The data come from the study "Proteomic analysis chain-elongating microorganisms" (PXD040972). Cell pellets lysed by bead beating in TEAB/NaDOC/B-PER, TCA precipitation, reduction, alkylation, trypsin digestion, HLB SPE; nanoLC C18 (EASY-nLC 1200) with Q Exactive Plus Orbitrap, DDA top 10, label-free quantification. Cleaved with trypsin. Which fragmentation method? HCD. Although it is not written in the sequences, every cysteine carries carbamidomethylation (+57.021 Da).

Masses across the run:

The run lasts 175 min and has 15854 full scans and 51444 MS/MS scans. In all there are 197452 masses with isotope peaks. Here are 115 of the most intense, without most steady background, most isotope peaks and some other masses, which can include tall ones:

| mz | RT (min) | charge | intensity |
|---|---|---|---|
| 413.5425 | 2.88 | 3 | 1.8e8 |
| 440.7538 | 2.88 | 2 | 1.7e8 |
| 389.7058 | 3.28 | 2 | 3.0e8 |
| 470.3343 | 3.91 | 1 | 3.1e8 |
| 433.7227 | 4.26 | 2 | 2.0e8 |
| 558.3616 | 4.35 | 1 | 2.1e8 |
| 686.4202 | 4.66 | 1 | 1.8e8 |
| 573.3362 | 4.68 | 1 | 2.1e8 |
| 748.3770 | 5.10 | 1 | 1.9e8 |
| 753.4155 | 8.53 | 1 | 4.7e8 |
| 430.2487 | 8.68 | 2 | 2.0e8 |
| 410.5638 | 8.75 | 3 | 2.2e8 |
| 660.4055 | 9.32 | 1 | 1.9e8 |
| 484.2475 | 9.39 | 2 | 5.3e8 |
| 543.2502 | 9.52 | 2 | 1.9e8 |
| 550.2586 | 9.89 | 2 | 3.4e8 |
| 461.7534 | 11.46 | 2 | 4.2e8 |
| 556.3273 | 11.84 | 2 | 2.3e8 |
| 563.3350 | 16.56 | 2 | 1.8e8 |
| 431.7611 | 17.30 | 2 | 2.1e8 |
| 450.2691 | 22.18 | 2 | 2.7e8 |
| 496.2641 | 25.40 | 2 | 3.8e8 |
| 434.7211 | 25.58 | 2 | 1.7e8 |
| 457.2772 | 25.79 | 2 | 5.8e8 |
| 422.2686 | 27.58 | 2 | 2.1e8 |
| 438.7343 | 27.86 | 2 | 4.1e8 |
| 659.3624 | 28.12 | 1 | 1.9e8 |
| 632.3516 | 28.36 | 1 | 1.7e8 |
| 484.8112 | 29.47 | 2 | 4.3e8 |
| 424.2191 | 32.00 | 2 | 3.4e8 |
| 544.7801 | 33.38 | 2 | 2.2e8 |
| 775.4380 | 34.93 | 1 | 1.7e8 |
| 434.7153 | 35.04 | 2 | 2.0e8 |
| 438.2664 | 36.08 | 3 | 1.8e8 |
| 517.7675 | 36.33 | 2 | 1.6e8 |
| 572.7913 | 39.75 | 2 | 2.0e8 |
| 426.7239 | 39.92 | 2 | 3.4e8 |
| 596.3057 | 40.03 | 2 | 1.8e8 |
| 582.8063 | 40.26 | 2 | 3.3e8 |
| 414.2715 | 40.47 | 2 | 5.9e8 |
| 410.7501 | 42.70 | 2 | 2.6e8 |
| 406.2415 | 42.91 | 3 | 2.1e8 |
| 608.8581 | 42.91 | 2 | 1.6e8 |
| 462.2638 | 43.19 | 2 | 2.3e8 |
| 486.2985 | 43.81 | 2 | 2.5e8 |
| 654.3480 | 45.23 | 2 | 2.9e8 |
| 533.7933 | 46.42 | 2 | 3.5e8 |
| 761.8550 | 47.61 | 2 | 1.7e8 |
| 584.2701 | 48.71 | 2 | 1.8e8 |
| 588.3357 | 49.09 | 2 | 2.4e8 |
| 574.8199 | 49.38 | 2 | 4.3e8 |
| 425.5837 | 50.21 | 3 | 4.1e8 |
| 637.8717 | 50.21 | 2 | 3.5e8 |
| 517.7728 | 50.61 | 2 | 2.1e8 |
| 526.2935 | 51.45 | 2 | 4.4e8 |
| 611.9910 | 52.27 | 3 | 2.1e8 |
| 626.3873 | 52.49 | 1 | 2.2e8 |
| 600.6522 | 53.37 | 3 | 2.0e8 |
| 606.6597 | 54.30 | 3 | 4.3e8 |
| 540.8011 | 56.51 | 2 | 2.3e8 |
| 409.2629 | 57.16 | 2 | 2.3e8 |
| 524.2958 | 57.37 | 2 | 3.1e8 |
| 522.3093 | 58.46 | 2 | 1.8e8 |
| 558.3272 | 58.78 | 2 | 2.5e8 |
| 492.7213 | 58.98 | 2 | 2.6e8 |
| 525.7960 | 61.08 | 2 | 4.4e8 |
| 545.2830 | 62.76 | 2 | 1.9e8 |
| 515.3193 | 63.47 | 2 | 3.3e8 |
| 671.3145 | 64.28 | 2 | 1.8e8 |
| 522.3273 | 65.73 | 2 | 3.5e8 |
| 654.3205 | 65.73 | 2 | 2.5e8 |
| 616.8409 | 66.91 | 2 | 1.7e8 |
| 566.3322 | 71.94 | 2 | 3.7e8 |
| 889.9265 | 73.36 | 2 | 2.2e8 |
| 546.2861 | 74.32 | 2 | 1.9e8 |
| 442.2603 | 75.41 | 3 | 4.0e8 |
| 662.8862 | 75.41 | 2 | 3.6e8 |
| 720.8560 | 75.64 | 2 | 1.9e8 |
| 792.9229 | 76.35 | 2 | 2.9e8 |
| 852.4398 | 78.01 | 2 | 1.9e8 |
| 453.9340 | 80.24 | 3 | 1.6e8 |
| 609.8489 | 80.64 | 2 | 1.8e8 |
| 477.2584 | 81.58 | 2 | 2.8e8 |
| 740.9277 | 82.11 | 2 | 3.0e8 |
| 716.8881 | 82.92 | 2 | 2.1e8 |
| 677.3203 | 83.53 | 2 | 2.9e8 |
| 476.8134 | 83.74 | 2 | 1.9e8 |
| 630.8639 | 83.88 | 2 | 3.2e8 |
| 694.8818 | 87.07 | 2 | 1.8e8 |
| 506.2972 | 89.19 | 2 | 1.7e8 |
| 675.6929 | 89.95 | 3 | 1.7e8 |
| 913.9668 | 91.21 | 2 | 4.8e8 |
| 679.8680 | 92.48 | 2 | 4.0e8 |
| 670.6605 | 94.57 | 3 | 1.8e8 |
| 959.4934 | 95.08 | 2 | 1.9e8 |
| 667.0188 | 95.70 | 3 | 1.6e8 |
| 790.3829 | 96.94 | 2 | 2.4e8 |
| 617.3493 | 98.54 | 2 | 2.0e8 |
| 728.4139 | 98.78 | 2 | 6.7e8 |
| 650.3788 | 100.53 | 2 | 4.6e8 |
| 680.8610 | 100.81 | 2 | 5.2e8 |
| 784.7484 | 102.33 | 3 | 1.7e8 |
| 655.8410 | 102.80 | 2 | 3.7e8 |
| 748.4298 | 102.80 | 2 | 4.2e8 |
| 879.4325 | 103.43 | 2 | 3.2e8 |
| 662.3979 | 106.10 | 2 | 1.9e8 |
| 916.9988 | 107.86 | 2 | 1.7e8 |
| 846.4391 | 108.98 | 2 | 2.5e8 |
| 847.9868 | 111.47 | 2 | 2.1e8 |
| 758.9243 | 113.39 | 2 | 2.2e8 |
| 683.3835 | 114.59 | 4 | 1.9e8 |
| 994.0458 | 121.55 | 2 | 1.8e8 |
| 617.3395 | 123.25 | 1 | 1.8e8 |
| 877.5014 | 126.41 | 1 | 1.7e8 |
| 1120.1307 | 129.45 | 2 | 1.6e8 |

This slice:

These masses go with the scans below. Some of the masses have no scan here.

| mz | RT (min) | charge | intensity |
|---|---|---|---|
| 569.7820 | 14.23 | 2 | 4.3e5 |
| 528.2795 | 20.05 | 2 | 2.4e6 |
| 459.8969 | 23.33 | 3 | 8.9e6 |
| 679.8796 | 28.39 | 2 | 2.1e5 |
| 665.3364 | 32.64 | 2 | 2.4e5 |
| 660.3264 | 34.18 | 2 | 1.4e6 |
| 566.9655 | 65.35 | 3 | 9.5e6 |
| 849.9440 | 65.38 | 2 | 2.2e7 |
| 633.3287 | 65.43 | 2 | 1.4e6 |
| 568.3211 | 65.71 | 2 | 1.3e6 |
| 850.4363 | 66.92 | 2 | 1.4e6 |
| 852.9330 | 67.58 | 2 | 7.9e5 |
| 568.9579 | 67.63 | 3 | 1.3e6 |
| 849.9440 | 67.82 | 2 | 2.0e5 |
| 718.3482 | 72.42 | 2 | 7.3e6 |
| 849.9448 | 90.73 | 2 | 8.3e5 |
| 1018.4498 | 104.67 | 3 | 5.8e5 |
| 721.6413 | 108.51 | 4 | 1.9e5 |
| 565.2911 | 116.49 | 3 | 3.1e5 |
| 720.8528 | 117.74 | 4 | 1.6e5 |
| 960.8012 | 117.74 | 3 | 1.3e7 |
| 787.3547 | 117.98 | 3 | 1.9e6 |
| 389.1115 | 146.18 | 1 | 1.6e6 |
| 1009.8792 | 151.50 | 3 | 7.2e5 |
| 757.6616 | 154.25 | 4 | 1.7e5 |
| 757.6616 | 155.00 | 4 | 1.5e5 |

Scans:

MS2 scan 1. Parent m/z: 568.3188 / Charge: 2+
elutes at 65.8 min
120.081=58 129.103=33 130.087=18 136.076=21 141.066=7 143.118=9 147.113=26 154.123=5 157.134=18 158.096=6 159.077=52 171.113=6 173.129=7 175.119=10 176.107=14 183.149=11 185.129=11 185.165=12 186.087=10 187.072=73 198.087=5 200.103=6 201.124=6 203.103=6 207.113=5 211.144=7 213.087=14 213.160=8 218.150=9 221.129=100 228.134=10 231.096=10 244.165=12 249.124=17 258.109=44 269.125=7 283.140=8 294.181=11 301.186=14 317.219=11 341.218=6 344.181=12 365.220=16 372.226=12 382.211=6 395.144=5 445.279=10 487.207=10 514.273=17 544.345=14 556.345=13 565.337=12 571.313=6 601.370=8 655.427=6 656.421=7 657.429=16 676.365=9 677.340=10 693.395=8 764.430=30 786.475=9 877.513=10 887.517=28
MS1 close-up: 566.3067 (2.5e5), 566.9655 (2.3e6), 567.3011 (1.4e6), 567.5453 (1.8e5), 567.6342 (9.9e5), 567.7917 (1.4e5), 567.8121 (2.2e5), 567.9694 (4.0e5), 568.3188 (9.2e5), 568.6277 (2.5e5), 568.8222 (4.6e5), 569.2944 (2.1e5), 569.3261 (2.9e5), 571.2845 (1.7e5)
First choice: TFTELVQVAK [good]
Fragment ions:
immonium F: 120.081
y1-H2O: 129.103
y1-NH3: 130.087
y1: 147.113
y2-NH3: 201.124
y2: 218.150
a2: 221.129
b2: 249.124
y3: 317.219
int. LVQ: 341.218
int. TEL: 344.181
y4: 445.279
y5: 544.345
y6: 657.429
y7: 786.475
y8: 887.517
Probable co-eluting peptide: QPGQFAANETVAIAGPK, charge 3, m/z 566.97; its peaks: y2 244.165, b3 283.140, y3 301.186, y4 372.226, y6 556.345

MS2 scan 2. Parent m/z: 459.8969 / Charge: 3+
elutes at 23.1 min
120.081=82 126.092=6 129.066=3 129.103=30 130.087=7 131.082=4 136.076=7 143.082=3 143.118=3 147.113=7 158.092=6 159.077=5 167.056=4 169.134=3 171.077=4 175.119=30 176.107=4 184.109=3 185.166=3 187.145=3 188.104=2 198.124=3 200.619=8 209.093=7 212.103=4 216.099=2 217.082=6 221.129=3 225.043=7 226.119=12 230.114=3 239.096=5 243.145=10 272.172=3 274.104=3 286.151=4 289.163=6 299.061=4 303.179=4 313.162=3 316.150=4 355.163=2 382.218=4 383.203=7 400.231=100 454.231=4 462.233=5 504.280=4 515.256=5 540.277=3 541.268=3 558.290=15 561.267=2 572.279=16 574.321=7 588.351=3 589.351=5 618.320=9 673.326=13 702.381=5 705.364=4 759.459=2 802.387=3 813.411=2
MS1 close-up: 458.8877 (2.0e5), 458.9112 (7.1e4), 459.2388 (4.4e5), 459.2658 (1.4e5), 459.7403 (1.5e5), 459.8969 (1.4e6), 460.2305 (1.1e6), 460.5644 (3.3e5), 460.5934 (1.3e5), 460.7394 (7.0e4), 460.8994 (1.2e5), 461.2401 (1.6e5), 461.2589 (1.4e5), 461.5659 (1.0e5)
First choice: NKTDVFTGDPQR [firm]
Fragment ions:
immonium F: 120.081
int. TG-CO: 131.082
y1-NH3: 158.092
int. TG: 159.077
y1: 175.119
y3++: 200.619
int. TD: 217.082
b2-NH3: 226.119
b4++: 230.114
b2: 243.145
int. TGD: 274.104
y2-NH3: 286.151
y2: 303.179
int. TDV: 316.150
y3-H2O: 382.218
y3-NH3: 383.203
y3: 400.231
y4: 515.256
b5-H2O: 540.277
b5-NH3: 541.268
b5: 558.290
y5: 572.279
y6: 673.326
b6: 705.364
y7-H2O: 802.387

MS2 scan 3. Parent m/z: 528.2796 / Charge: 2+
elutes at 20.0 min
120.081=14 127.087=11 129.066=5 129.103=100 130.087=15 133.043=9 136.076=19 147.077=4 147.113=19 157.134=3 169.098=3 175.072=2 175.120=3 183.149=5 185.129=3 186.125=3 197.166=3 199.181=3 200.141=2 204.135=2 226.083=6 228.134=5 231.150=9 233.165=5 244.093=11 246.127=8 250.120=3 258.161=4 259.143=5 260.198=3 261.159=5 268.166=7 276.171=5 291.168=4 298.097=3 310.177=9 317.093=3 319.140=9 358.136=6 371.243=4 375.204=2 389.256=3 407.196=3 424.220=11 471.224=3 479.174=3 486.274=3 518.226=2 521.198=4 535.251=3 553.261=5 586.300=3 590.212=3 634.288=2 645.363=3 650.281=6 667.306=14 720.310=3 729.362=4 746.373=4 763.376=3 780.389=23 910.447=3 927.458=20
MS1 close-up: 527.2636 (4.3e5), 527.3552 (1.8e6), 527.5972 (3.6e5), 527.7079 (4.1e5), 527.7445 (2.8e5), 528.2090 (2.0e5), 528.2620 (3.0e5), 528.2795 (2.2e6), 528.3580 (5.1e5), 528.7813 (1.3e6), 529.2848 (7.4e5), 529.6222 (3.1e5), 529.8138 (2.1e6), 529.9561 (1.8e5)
First choice: KFINENYK [firm]
Fragment ions:
immonium F: 120.081
y1-H2O: 129.103
y1-NH3: 130.087
immonium Y: 136.076
y1: 147.113
int. IN-CO: 200.141
int. NE-H2O: 226.083
int. IN: 228.134
int. FI-CO: 233.165
int. NE: 244.093
b2-H2O: 258.161
b2-NH3: 259.143
int. FI: 261.159
b2: 276.171
y2: 310.177
int. NEN: 358.136
b3-H2O: 371.243
int. FIN: 375.204
b3: 389.256
y3-NH3: 407.196
y3: 424.220
int. INEN: 471.224
b4-NH3: 486.274
int. NENY: 521.198
y4-H2O: 535.251
y4: 553.261
y5-NH3: 650.281
y5: 667.306
b6-NH3: 729.362
y6: 780.389
y7: 927.458

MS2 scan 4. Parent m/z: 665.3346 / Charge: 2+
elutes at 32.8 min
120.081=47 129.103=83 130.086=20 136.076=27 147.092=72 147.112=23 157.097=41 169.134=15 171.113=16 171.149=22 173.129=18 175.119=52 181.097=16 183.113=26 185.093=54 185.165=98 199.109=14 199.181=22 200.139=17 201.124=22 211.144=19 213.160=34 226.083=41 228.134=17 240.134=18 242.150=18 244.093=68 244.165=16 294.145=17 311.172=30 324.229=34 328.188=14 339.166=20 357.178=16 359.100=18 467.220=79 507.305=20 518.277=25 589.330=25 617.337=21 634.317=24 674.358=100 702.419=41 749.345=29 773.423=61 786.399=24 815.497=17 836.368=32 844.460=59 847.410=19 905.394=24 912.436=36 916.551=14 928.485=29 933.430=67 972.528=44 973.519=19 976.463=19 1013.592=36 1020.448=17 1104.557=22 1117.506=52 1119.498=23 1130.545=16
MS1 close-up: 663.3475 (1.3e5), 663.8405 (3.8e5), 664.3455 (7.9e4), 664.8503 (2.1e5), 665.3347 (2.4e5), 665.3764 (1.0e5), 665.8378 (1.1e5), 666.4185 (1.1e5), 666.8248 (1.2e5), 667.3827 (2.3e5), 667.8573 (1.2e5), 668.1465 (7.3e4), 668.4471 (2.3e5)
First choice: VIPSPSDTTEAGR [firm]
Fragment ions:
y1: 175.119
a2: 185.165
b2: 213.160
y9++: 467.220
y6: 634.317
y7: 749.345
y8: 836.368
y9: 933.430
y10: 1020.448
y11: 1117.506

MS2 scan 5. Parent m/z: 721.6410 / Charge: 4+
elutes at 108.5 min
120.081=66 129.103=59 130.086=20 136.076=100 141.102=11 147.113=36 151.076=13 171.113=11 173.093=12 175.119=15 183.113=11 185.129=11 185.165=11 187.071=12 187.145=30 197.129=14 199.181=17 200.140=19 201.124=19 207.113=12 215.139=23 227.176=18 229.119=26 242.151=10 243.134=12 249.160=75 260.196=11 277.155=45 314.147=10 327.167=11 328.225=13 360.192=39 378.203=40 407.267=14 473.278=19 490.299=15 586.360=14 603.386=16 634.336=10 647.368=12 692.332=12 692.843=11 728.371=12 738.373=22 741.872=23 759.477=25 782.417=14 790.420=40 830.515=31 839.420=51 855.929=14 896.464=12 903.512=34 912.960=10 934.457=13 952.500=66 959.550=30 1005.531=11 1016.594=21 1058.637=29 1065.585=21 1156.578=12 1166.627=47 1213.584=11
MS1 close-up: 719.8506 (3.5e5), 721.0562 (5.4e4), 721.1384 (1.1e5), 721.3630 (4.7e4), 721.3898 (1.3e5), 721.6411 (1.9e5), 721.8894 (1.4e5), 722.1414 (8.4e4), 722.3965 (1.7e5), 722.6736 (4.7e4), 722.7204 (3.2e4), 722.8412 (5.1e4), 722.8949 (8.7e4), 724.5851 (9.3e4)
First choice: KDLGIHSEMISDGVVELVEAGVITNKK via the M+2 peak [good]
Fragment ions:
y1-H2O: 129.103
y1-NH3: 130.086
y1: 147.113
y4-NH3: 473.278
y4: 490.299
y11++: 586.360
y5: 603.386
b13++: 692.332
b14++: 741.872
y7: 759.477
y8: 830.515
b16++: 855.929
y9: 959.550
y10: 1058.637

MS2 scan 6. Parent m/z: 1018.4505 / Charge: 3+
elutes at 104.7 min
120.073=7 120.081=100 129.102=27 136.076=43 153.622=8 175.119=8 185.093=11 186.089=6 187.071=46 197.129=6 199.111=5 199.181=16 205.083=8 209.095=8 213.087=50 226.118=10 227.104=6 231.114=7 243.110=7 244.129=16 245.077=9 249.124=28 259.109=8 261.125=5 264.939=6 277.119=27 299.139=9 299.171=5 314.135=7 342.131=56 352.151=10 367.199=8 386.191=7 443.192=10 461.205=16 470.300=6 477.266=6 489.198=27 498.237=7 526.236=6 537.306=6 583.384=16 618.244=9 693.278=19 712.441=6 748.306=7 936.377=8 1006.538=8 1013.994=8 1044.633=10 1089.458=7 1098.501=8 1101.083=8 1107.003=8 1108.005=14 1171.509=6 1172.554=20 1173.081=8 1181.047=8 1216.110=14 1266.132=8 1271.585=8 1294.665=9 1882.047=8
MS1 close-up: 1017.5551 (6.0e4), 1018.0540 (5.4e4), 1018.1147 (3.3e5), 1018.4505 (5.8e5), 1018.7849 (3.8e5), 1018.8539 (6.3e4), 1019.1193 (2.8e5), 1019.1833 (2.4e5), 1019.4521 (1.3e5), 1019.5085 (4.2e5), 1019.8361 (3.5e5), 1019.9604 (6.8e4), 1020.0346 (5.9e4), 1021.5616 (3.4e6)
First choice: LIDKLEDDDDVQNVYHNADFPDEFEG via the M+1 peak [good]
Fragment ions:
immonium F: 120.081
immonium Y: 136.076
y2-H2O: 187.071
a2: 199.181
y2: 205.083
int. PDE: 342.131
y3: 352.151
b4: 470.300
int. FPDE: 489.198
b5: 583.384
int. PDEFE: 618.244
y6: 693.278
b19-NH3++: 1098.501
b19++: 1107.003
b10: 1172.554
b11: 1271.585

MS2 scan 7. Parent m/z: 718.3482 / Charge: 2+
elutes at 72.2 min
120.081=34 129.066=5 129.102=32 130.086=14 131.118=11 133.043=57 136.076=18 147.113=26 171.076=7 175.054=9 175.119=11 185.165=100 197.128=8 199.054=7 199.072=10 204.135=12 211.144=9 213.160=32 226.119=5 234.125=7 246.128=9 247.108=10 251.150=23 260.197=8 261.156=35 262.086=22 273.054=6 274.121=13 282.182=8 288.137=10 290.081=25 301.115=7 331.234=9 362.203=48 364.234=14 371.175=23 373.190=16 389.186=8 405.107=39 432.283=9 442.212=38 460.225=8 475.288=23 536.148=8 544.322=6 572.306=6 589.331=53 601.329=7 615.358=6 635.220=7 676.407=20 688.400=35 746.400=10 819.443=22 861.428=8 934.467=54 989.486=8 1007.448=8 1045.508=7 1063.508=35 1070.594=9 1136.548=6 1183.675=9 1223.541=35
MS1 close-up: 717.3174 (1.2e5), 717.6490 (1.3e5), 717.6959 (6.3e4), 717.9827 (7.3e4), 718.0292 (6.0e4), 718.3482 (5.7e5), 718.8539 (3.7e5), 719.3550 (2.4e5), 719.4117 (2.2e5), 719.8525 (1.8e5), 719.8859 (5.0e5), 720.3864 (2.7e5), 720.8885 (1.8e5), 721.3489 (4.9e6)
First choice: VLCEDMVNLTGGK [firm]
Fragment ions:
y1-H2O: 129.102
y1-NH3: 130.086
immonium C(cam): 133.043
y1: 147.113
a2: 185.165
y2: 204.135
b2: 213.160
int. LC-CO: 246.128
y3: 261.156
int. CE-CO: 262.086
int. LC: 274.121
int. CE: 290.081
y4: 362.203
b3: 373.190
int. CED: 405.107
y5: 475.288
int. CEDM: 536.148
y6-NH3: 572.306
y6: 589.331
y7: 688.400
y8: 819.443
y9: 934.467
y10-H2O: 1045.508
y10: 1063.508
y11: 1223.541

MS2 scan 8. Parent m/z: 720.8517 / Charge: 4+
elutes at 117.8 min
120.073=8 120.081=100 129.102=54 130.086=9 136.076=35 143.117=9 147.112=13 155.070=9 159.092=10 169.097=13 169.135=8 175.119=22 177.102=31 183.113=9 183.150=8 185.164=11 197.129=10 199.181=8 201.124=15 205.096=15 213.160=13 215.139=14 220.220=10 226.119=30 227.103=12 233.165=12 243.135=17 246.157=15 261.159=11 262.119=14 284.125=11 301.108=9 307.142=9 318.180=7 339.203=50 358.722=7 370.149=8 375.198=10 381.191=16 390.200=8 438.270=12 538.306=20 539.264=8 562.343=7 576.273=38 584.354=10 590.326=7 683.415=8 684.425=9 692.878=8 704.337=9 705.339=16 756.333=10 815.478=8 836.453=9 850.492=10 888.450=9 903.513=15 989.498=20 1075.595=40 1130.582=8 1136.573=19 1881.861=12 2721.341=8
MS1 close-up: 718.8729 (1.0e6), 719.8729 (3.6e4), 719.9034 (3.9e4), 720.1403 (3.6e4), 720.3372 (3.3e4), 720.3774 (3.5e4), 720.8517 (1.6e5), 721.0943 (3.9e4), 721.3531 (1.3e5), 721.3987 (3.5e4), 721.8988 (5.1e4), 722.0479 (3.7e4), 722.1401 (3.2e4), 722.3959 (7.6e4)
First choice: GFGFIEVPGENDVFVHFTAIQSNEAR [good]
Fragment ions:
immonium F: 120.081
y1: 175.119
a2: 177.102
b2: 205.096
y2: 246.157
b3: 262.119
int. PGE: 284.125
int. GFI: 318.180
y3: 375.198
int. FIE: 390.200
y5: 576.273
y6: 704.337
y8: 888.450
y9: 989.498
y10: 1136.573

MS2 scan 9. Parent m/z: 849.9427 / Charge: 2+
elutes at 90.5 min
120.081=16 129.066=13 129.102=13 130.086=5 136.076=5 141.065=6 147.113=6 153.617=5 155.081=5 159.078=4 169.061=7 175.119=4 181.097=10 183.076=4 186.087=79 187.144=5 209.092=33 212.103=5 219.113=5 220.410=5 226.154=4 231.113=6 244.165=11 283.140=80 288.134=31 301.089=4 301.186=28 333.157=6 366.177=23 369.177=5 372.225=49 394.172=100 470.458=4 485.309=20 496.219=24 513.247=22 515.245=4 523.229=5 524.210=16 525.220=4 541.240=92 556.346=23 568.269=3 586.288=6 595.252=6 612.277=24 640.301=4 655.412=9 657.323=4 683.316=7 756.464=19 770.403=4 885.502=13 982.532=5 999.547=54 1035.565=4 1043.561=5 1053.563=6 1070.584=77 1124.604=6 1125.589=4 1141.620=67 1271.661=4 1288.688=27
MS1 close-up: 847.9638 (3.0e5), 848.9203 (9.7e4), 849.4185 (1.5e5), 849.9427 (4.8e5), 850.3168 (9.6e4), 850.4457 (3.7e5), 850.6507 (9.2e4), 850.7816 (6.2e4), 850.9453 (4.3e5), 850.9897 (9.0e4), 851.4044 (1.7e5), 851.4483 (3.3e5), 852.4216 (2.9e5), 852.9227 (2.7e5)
First choice: QPGQFAANETVAIAGPK [firm]
Fragment ions:
immonium F: 120.081
int. AG: 129.066
y1-H2O: 129.102
y1-NH3: 130.086
y1: 147.113
int. PG: 155.081
int. GQ: 186.087
b2-NH3: 209.092
int. FA: 219.113
y2-H2O: 226.154
y2: 244.165
b3: 283.140
y3: 301.186
int. GQF: 333.157
y4: 372.225
b4-NH3: 394.172
y5: 485.309
b5-NH3: 541.240
y6: 556.346
b6-NH3: 612.277
y7: 655.412
b7-NH3: 683.316
y8: 756.464
y9: 885.502
y10: 999.547
y11-NH3: 1053.563
y11: 1070.584
y12-NH3: 1124.604
y12: 1141.620
y13-NH3: 1271.661
y13: 1288.688

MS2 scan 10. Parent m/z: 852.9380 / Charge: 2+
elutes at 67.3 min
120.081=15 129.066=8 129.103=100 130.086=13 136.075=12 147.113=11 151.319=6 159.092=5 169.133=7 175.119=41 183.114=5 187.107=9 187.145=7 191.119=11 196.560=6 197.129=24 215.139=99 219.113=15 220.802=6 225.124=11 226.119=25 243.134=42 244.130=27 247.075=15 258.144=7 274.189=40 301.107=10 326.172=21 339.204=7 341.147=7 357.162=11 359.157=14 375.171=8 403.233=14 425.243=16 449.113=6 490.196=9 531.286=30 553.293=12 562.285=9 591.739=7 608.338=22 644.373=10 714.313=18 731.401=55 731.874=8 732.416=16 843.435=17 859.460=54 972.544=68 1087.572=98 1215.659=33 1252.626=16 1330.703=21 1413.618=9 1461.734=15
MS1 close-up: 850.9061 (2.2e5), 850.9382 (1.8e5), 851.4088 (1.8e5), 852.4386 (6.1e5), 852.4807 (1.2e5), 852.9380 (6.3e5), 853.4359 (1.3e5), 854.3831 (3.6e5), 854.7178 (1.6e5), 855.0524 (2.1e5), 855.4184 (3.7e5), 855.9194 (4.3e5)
First choice: EIMDKDLQSIQEVR via the M+1 peak [firm]
Fragment ions:
y1: 175.119
a2: 215.139
b2-H2O: 225.124
b2: 243.134
int. DK: 244.130
int. MD: 247.075
y2: 274.189
int. DKD: 359.157
int. MDK: 375.171
y3: 403.233
int. MDKD: 490.196
y4: 531.286
y10++: 608.338
y5: 644.373
b6-H2O: 714.313
y6: 731.401
precursor-H2O++: 843.435
y7: 859.460
y8: 972.544
y9: 1087.572
y10: 1215.659
y11: 1330.703
y12: 1461.734

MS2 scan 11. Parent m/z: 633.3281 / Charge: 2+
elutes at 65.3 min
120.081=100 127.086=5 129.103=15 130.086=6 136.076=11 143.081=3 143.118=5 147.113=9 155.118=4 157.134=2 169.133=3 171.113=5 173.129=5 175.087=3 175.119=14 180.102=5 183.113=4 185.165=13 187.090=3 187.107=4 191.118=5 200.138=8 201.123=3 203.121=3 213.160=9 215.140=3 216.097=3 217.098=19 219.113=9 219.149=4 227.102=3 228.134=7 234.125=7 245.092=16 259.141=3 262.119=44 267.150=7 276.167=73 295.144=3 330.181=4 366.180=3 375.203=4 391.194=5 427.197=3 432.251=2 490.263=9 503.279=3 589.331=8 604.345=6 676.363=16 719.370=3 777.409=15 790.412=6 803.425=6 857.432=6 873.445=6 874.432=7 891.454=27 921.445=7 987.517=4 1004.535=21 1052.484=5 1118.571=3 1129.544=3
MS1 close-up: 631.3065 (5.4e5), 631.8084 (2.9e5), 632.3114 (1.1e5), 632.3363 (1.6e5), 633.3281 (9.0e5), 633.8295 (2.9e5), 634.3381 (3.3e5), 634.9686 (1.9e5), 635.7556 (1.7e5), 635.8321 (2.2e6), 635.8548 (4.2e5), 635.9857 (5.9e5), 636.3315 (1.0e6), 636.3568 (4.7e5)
First choice: FNLNTSVVDTR [firm]
Fragment ions:
immonium F: 120.081
y1: 175.119
int. SV: 187.107
int. NL-CO: 200.138
int. NT: 216.097
int. NL: 228.134
a2: 234.125
b2-NH3: 245.092
y2-NH3: 259.141
b2: 262.119
y2: 276.167
b3: 375.203
y3: 391.194
y4: 490.263
y5: 589.331
y6: 676.363
y7: 777.409
y8-H2O: 873.445
y8-NH3: 874.432
y8: 891.454
y9-NH3: 987.517
y9: 1004.535
y10: 1118.571

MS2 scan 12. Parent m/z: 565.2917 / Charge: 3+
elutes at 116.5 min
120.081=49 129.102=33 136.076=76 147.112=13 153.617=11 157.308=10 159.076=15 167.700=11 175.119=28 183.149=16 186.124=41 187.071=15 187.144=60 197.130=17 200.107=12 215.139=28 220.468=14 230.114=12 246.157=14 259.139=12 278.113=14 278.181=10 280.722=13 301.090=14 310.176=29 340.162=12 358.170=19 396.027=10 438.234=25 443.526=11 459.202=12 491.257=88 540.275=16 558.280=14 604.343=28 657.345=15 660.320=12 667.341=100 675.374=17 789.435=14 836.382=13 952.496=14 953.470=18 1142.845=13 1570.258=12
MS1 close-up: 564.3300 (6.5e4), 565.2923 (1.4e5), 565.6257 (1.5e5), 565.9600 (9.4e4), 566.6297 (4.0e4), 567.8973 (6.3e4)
First choice: unknown

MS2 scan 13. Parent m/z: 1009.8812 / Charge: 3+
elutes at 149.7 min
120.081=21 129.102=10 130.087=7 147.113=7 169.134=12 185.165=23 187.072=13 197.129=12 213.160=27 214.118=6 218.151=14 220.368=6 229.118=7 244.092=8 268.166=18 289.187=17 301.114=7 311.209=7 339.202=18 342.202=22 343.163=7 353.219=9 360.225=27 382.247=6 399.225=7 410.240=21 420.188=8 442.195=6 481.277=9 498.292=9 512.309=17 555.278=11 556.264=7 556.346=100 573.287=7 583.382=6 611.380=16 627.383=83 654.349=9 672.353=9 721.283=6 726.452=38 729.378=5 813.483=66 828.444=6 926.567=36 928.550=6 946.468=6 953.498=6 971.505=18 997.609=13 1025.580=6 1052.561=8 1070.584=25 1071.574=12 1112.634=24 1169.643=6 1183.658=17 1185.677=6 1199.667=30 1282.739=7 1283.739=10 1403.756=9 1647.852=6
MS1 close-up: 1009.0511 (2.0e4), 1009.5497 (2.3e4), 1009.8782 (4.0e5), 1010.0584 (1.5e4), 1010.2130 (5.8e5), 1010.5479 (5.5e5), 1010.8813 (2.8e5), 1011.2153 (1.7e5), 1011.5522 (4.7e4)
First choice: LVELGVSASDVLVVGGEGFSDALSVAPVAAAK [firm]
Fragment ions:
immonium F: 120.081
y1-H2O: 129.102
y1-NH3: 130.087
y1: 147.113
int. PV-CO: 169.134
a2: 185.165
int. GE: 187.072
int. PV: 197.129
b2: 213.160
int. VGG: 214.118
y2: 218.151
int. VE: 229.118
int. GGE: 244.092
int. VAP: 268.166
y3: 289.187
int. GGEG: 301.114
int. APVA: 339.202
b3: 342.202
int. VGGE: 343.163
y4: 360.225
int. VELG: 399.225
int. PVAAA: 410.240
b5: 512.309
y6: 556.346
a6: 583.382
b6: 611.380
y7: 627.383
y8: 726.452
y9: 813.483
y10: 926.567
b10-H2O: 953.498
b10: 971.505
y11: 997.609
b11-H2O: 1052.561
b11: 1070.584
y12: 1112.634
b12: 1183.658
y13: 1199.667
b13: 1282.739
b13 iso1: 1283.739
y15: 1403.756

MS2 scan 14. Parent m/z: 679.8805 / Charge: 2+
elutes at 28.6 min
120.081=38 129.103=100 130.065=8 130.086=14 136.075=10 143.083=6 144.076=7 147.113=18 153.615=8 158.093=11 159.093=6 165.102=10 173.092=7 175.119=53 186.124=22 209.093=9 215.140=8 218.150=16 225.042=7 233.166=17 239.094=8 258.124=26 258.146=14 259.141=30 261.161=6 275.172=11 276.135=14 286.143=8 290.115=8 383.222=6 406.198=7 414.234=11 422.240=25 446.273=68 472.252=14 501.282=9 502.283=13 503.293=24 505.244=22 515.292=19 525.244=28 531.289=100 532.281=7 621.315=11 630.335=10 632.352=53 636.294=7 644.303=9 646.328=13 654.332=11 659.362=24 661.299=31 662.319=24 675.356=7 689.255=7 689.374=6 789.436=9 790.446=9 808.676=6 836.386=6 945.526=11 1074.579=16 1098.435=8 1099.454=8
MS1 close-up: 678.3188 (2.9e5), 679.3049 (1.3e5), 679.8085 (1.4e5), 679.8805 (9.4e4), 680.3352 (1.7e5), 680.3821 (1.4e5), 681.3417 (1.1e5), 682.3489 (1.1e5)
First choice: not identified

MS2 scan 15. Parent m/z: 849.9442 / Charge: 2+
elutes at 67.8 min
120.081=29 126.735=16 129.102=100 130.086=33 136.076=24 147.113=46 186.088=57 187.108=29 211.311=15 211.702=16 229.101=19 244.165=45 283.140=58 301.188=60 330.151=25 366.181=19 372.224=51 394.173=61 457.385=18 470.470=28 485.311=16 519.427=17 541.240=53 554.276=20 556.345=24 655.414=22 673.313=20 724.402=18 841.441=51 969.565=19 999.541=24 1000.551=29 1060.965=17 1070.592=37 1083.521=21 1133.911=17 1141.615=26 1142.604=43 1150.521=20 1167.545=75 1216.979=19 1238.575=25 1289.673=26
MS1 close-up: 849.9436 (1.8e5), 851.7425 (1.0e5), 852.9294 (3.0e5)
Same precursor as scan 9, but 23 min earlier. Shared peaks include scan 9's y3, y4, y5, y6, y7, y10, y11 and y12.
First choice: QPGQFAANETVAIAGPK [firm]
Fragment ions:
immonium F: 120.081
y1-H2O: 129.102
y1-NH3: 130.086
y1: 147.113
int. GQ: 186.088
y2: 244.165
b3: 283.140
y3: 301.188
y4: 372.224
b4-NH3: 394.173
y5: 485.311
b5-NH3: 541.240
y6: 556.345
y7: 655.414
precursor-NH3++: 841.441
y10: 999.541
y10 iso1: 1000.551
y11: 1070.592
y12: 1141.615

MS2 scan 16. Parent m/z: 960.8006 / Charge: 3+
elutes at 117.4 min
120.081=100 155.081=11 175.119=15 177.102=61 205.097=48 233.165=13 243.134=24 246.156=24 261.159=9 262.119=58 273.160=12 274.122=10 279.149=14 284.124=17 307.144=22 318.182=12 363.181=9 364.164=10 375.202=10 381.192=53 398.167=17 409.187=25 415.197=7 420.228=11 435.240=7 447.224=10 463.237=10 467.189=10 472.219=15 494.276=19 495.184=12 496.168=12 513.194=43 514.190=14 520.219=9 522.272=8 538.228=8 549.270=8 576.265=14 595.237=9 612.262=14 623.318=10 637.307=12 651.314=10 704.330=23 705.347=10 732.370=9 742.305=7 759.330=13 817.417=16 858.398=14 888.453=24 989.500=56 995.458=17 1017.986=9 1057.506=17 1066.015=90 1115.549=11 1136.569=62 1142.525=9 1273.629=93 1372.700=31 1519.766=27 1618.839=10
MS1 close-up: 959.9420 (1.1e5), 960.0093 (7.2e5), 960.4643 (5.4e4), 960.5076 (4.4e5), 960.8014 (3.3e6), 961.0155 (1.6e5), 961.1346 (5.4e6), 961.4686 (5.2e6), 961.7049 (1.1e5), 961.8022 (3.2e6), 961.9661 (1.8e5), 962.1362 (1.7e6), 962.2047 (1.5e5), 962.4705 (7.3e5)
Same neutral mass as scan 8, at another charge and at about the same time. The peaks in common include that scan's b3, y1, y2, y3, y6, y8, y9 and y10.
First choice: GFGFIEVPGENDVFVHFTAIQSNEAR [firm]
Fragment ions:
immonium F: 120.081
int. PG: 155.081
y1: 175.119
a2: 177.102
b2: 205.097
int. FI-CO: 233.165
int. IE: 243.134
y2: 246.156
int. FI: 261.159
b3: 262.119
int. PGE: 284.124
int. GFI: 318.182
y3: 375.202
a4: 381.192
int. PGEN: 398.167
b4: 409.187
int. GFIE: 447.224
y4-NH3: 472.219
a5: 494.276
int. PGEND: 513.194
b5: 522.272
int. PGENDV: 612.262
a6: 623.318
b6: 651.314
y6: 704.330
b7-H2O: 732.370
y7: 817.417
y8: 888.453
y9: 989.500
y19-NH3++: 1057.506
y19++: 1066.015
y20++: 1115.549
y10: 1136.569
y11: 1273.629
y12: 1372.700
y13: 1519.766
y14: 1618.839

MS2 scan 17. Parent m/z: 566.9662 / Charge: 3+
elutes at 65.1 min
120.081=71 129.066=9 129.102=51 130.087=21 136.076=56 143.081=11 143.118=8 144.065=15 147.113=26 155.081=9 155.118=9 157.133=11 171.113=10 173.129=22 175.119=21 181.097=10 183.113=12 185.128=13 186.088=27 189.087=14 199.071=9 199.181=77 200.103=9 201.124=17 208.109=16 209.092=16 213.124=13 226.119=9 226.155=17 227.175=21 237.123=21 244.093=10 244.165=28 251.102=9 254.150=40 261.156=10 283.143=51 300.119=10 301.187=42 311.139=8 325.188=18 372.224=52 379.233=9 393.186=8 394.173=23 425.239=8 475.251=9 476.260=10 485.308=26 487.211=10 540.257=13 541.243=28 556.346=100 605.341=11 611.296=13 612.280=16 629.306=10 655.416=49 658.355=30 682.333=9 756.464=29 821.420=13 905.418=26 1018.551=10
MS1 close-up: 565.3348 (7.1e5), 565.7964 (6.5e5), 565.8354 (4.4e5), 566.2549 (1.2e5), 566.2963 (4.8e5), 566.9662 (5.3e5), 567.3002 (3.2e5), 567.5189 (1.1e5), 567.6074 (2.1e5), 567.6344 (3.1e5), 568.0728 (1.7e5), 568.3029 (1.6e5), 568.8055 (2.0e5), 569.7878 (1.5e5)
Same neutral mass as scan 15, in a different charge state, but 3 min earlier. Recurring here: scan 15's b3, y1, y2, y3, y4, y5, y6 and y7.
First choice: QPGQFAANETVAIAGPK [firm]
Fragment ions:
immonium F: 120.081
int. AG: 129.066
y1-H2O: 129.102
y1-NH3: 130.087
int. AA: 143.081
int. VA-CO: 143.118
y1: 147.113
int. PG: 155.081
int. AI-CO: 157.133
int. VA: 171.113
int. TV-CO: 173.129
int. TV-H2O: 183.113
int. AI: 185.128
int. GQ: 186.088
int. TV: 201.124
b2-H2O: 208.109
b2-NH3: 209.092
b2: 226.119
y2-H2O: 226.155
int. NE: 244.093
y2: 244.165
b3: 283.143
y3: 301.187
y4: 372.224
b4-H2O: 393.186
b4-NH3: 394.173
y5: 485.308
b5-H2O: 540.257
b5-NH3: 541.243
y6: 556.346
b6-H2O: 611.296
b6-NH3: 612.280
b6: 629.306
y7: 655.416
b7-H2O: 682.333
y8: 756.464

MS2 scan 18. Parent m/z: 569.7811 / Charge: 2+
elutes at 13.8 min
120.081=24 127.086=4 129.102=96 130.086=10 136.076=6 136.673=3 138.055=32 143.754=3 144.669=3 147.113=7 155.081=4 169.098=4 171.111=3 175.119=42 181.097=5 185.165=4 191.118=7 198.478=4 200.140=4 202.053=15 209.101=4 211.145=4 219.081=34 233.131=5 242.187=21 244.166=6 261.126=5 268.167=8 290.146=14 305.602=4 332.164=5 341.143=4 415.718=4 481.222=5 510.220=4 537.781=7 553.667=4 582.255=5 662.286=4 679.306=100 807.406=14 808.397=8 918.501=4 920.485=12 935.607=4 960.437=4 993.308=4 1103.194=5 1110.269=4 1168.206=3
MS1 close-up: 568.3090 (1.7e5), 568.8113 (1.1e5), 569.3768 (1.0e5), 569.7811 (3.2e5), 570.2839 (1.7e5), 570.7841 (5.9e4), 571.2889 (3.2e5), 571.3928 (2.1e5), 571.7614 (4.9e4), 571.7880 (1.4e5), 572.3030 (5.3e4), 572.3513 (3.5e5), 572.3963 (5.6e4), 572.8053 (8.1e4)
First choice: AM[Oxidation]LKPYEDR [firm]
Fragment ions:
immonium Y: 136.076
b2-CH4SO: 155.081
y1: 175.119
b2: 219.081
int. M[Oxidation]L-CO: 233.131
int. LK: 242.187
int. M[Oxidation]L: 261.126
b3-CH4SO: 268.167
y2: 290.146
b3: 332.164
precursor-CH4SO++: 537.781
y4: 582.255
y5-NH3: 662.286
y5: 679.306
y6: 807.406
y7: 920.485

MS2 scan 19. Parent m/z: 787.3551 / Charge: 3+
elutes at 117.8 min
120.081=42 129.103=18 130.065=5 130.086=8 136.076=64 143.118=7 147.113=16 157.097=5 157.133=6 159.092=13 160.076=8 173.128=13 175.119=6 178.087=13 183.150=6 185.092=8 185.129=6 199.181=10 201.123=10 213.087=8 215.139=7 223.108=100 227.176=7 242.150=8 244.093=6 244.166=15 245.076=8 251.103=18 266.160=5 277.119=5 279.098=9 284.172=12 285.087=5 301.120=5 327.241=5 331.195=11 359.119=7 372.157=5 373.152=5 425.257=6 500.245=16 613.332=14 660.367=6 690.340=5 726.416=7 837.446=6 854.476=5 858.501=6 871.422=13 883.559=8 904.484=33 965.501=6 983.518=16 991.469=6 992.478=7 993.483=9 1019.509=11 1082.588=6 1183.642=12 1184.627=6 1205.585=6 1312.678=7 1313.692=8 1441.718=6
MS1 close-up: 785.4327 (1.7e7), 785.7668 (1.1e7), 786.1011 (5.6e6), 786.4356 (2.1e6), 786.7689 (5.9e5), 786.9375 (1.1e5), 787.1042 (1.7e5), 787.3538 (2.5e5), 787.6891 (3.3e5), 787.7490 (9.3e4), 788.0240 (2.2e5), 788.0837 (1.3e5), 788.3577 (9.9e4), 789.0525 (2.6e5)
First choice: SYYDENFEETVEQILSEHK [firm]
Fragment ions:
immonium F: 120.081
y1-H2O: 129.103
y1-NH3: 130.086
immonium Y: 136.076
y1: 147.113
int. TV-CO: 173.128
int. IL-CO: 199.181
int. TV: 201.123
a2: 223.108
int. IL: 227.176
int. QI: 242.150
int. EN: 244.093
int. DE: 245.076
b2: 251.103
y2-H2O: 266.160
int. FE: 277.119
int. YD: 279.098
y2: 284.172
int. DEN: 359.119
y4: 500.245
y5: 613.332
y6: 726.416
y7-NH3: 837.446
y7: 854.476
y8-H2O: 965.501
y8: 983.518
y9: 1082.588
y10: 1183.642
y11: 1312.678
y11 iso1: 1313.692
y12: 1441.718

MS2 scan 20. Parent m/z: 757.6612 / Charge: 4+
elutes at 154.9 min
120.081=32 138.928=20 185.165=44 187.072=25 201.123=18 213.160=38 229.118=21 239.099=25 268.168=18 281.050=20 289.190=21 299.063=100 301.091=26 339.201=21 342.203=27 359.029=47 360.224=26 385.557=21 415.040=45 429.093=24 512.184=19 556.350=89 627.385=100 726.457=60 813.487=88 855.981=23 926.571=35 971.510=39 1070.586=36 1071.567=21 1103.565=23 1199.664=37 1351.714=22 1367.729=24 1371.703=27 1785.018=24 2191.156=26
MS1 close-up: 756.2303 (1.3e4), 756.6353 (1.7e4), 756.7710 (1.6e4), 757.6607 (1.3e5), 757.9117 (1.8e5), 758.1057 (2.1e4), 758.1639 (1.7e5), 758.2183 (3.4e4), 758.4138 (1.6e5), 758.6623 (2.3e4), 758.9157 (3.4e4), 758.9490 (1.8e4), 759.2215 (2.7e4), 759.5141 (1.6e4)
Same neutral mass as scan 13, in a different charge state, but 5 min later. The peaks in common include scan 13's y3, y4, y6, y7, y8, y9, y10 and y13.
First choice: LVELGVSASDVLVVGGEGFSDALSVAPVAAAK [good]
Fragment ions:
immonium F: 120.081
a2: 185.165
int. GE: 187.072
y2-NH3: 201.123
b2: 213.160
int. VE: 229.118
int. VAP: 268.168
y3: 289.190
int. APVA: 339.201
b3: 342.203
y4: 360.224
y6: 556.350
y7: 627.385
y8: 726.457
y9: 813.487
y10: 926.571
b10: 971.510
b11: 1070.586
y13: 1199.664

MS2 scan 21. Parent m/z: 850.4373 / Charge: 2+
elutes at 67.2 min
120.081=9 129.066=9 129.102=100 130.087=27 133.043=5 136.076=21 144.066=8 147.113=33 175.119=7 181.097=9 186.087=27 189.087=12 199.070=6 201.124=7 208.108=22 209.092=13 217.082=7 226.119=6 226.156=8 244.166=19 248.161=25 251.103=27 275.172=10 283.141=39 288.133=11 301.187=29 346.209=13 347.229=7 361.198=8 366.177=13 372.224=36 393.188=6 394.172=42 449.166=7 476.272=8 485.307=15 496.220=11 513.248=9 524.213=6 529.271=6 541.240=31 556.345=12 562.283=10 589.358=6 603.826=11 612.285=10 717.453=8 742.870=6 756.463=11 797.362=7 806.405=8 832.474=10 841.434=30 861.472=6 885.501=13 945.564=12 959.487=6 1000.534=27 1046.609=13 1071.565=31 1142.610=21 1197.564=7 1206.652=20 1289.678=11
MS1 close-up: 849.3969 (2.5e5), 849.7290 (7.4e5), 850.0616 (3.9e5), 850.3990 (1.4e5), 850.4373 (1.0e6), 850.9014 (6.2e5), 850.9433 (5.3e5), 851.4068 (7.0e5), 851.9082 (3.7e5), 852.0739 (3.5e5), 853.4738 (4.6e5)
Against scan 17, this peptide measures about 0.98 Da heavier. The peaks in common include that scan's b3, y1, y2, y3, y4, y5, y6 and y8.
First choice: QPGQFAAN[Deamidated]ETVAIAGPK [firm]
Fragment ions:
immonium F: 120.081
int. AG: 129.066
y1-H2O: 129.102
y1-NH3: 130.087
y1: 147.113
int. GQ: 186.087
int. TV: 201.124
b2-H2O: 208.108
b2-NH3: 209.092
b2: 226.119
y2-H2O: 226.156
y2: 244.166
b3: 283.141
y3: 301.187
y4: 372.224
b4-H2O: 393.188
b4-NH3: 394.172
y5: 485.307
b5-NH3: 541.240
y6: 556.345
b6-NH3: 612.285
y8: 756.463
b8-H2O: 797.362
precursor-H2O++: 841.434
y9: 885.501
y10: 1000.534
y11: 1071.565
y12: 1142.610
b12-H2O: 1197.564
y13: 1289.678

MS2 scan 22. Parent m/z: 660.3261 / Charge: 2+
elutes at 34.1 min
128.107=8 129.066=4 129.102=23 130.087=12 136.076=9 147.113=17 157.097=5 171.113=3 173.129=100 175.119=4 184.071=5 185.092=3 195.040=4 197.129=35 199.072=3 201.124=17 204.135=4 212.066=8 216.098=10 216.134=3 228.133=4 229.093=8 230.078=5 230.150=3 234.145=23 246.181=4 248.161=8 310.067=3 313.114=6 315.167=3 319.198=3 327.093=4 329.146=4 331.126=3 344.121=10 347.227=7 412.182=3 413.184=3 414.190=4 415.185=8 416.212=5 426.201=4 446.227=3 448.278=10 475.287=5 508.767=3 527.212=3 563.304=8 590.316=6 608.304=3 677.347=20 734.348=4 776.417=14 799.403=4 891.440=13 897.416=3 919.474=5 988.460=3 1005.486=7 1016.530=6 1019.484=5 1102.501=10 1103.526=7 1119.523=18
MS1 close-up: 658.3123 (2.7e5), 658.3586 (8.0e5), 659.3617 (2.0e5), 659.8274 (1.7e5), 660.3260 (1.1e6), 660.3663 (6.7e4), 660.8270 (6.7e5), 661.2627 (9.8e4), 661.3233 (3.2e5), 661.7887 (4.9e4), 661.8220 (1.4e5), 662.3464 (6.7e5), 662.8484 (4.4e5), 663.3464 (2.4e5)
First choice: SINNDVNDTISK [firm]
Fragment ions:
y1-H2O: 129.102
y1-NH3: 130.087
y1: 147.113
a2: 173.129
b2: 201.124
y2-H2O: 216.134
int. IN: 228.133
int. NN: 229.093
int. ND: 230.078
y2: 234.145
int. NDT-H2O: 313.114
b3: 315.167
int. NDV: 329.146
int. NDT: 331.126
int. NND: 344.121
y3: 347.227
b4-NH3: 412.182
y8++: 446.227
y4: 448.278
b5-NH3: 527.212
y5: 563.304
y6: 677.347
y7: 776.417
y8: 891.440
y9-NH3: 988.460
y9: 1005.486
y10-NH3: 1102.501
y10: 1119.523

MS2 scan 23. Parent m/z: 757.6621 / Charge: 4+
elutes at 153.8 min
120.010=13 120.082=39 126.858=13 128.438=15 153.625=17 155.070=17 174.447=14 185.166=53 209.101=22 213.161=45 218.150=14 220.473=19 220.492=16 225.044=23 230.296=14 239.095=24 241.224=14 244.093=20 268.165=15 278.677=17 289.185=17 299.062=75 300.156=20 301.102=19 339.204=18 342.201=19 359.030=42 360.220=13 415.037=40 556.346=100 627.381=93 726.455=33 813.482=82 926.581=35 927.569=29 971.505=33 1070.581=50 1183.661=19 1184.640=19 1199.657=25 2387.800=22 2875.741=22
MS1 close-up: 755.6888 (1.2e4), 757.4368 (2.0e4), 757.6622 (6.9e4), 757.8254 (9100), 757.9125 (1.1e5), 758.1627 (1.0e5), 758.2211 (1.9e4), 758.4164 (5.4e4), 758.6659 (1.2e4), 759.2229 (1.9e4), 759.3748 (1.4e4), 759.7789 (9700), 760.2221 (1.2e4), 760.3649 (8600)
The same neutral mass as scan 13, at another charge, but 4 min later. Shared peaks include that scan's y3, y4, y6, y7, y8, y9, y10 and y13.
First choice: LVELGVSASDVLVVGGEGFSDALSVAPVAAAK [good]
Fragment ions:
immonium F: 120.082
a2: 185.166
b2: 213.161
y2: 218.150
int. GGE: 244.093
int. VAP: 268.165
y6++: 278.677
y3: 289.185
int. ELG: 300.156
int. APVA: 339.204
b3: 342.201
y4: 360.220
y6: 556.346
y7: 627.381
y8: 726.455
y9: 813.482
y10: 926.581
b10: 971.505
b11: 1070.581
b12: 1183.661
y13: 1199.657

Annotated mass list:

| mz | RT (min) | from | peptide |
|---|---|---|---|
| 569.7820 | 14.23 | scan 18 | AM[Oxidation]LKPYEDR |
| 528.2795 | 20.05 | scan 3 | KFINENYK |
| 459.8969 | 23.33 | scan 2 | NKTDVFTGDPQR |
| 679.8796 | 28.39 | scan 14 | unknown |
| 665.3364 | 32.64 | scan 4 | VIPSPSDTTEAGR |
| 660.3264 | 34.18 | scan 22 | SINNDVNDTISK |
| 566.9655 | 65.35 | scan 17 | QPGQFAANETVAIAGPK |
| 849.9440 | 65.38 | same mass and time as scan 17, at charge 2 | QPGQFAANETVAIAGPK |
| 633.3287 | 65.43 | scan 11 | FNLNTSVVDTR |
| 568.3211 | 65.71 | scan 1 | TFTELVQVAK |
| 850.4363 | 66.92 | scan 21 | QPGQFAAN[Deamidated]ETVAIAGPK |
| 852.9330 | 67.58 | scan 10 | EIMDKDLQSIQEVR via the M+1 peak |
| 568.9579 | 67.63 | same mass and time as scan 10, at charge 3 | EIMDKDLQSIQEVR via the M+1 peak |
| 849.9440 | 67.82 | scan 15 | QPGQFAANETVAIAGPK |
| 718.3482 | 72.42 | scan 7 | VLCEDMVNLTGGK |
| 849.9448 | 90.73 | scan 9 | QPGQFAANETVAIAGPK |
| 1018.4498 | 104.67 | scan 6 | LIDKLEDDDDVQNVYHNADFPDEFEG via the M+1 peak |
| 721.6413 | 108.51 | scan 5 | KDLGIHSEMISDGVVELVEAGVITNKK via the M+2 peak |
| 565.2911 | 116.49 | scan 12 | unknown |
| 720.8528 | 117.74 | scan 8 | GFGFIEVPGENDVFVHFTAIQSNEAR |
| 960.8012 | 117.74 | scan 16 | GFGFIEVPGENDVFVHFTAIQSNEAR |
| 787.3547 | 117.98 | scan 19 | SYYDENFEETVEQILSEHK |
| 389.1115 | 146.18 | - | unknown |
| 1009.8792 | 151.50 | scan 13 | LVELGVSASDVLVVGGEGFSDALSVAPVAAAK |
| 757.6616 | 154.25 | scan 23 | LVELGVSASDVLVVGGEGFSDALSVAPVAAAK |
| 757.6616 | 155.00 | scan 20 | LVELGVSASDVLVVGGEGFSDALSVAPVAAAK |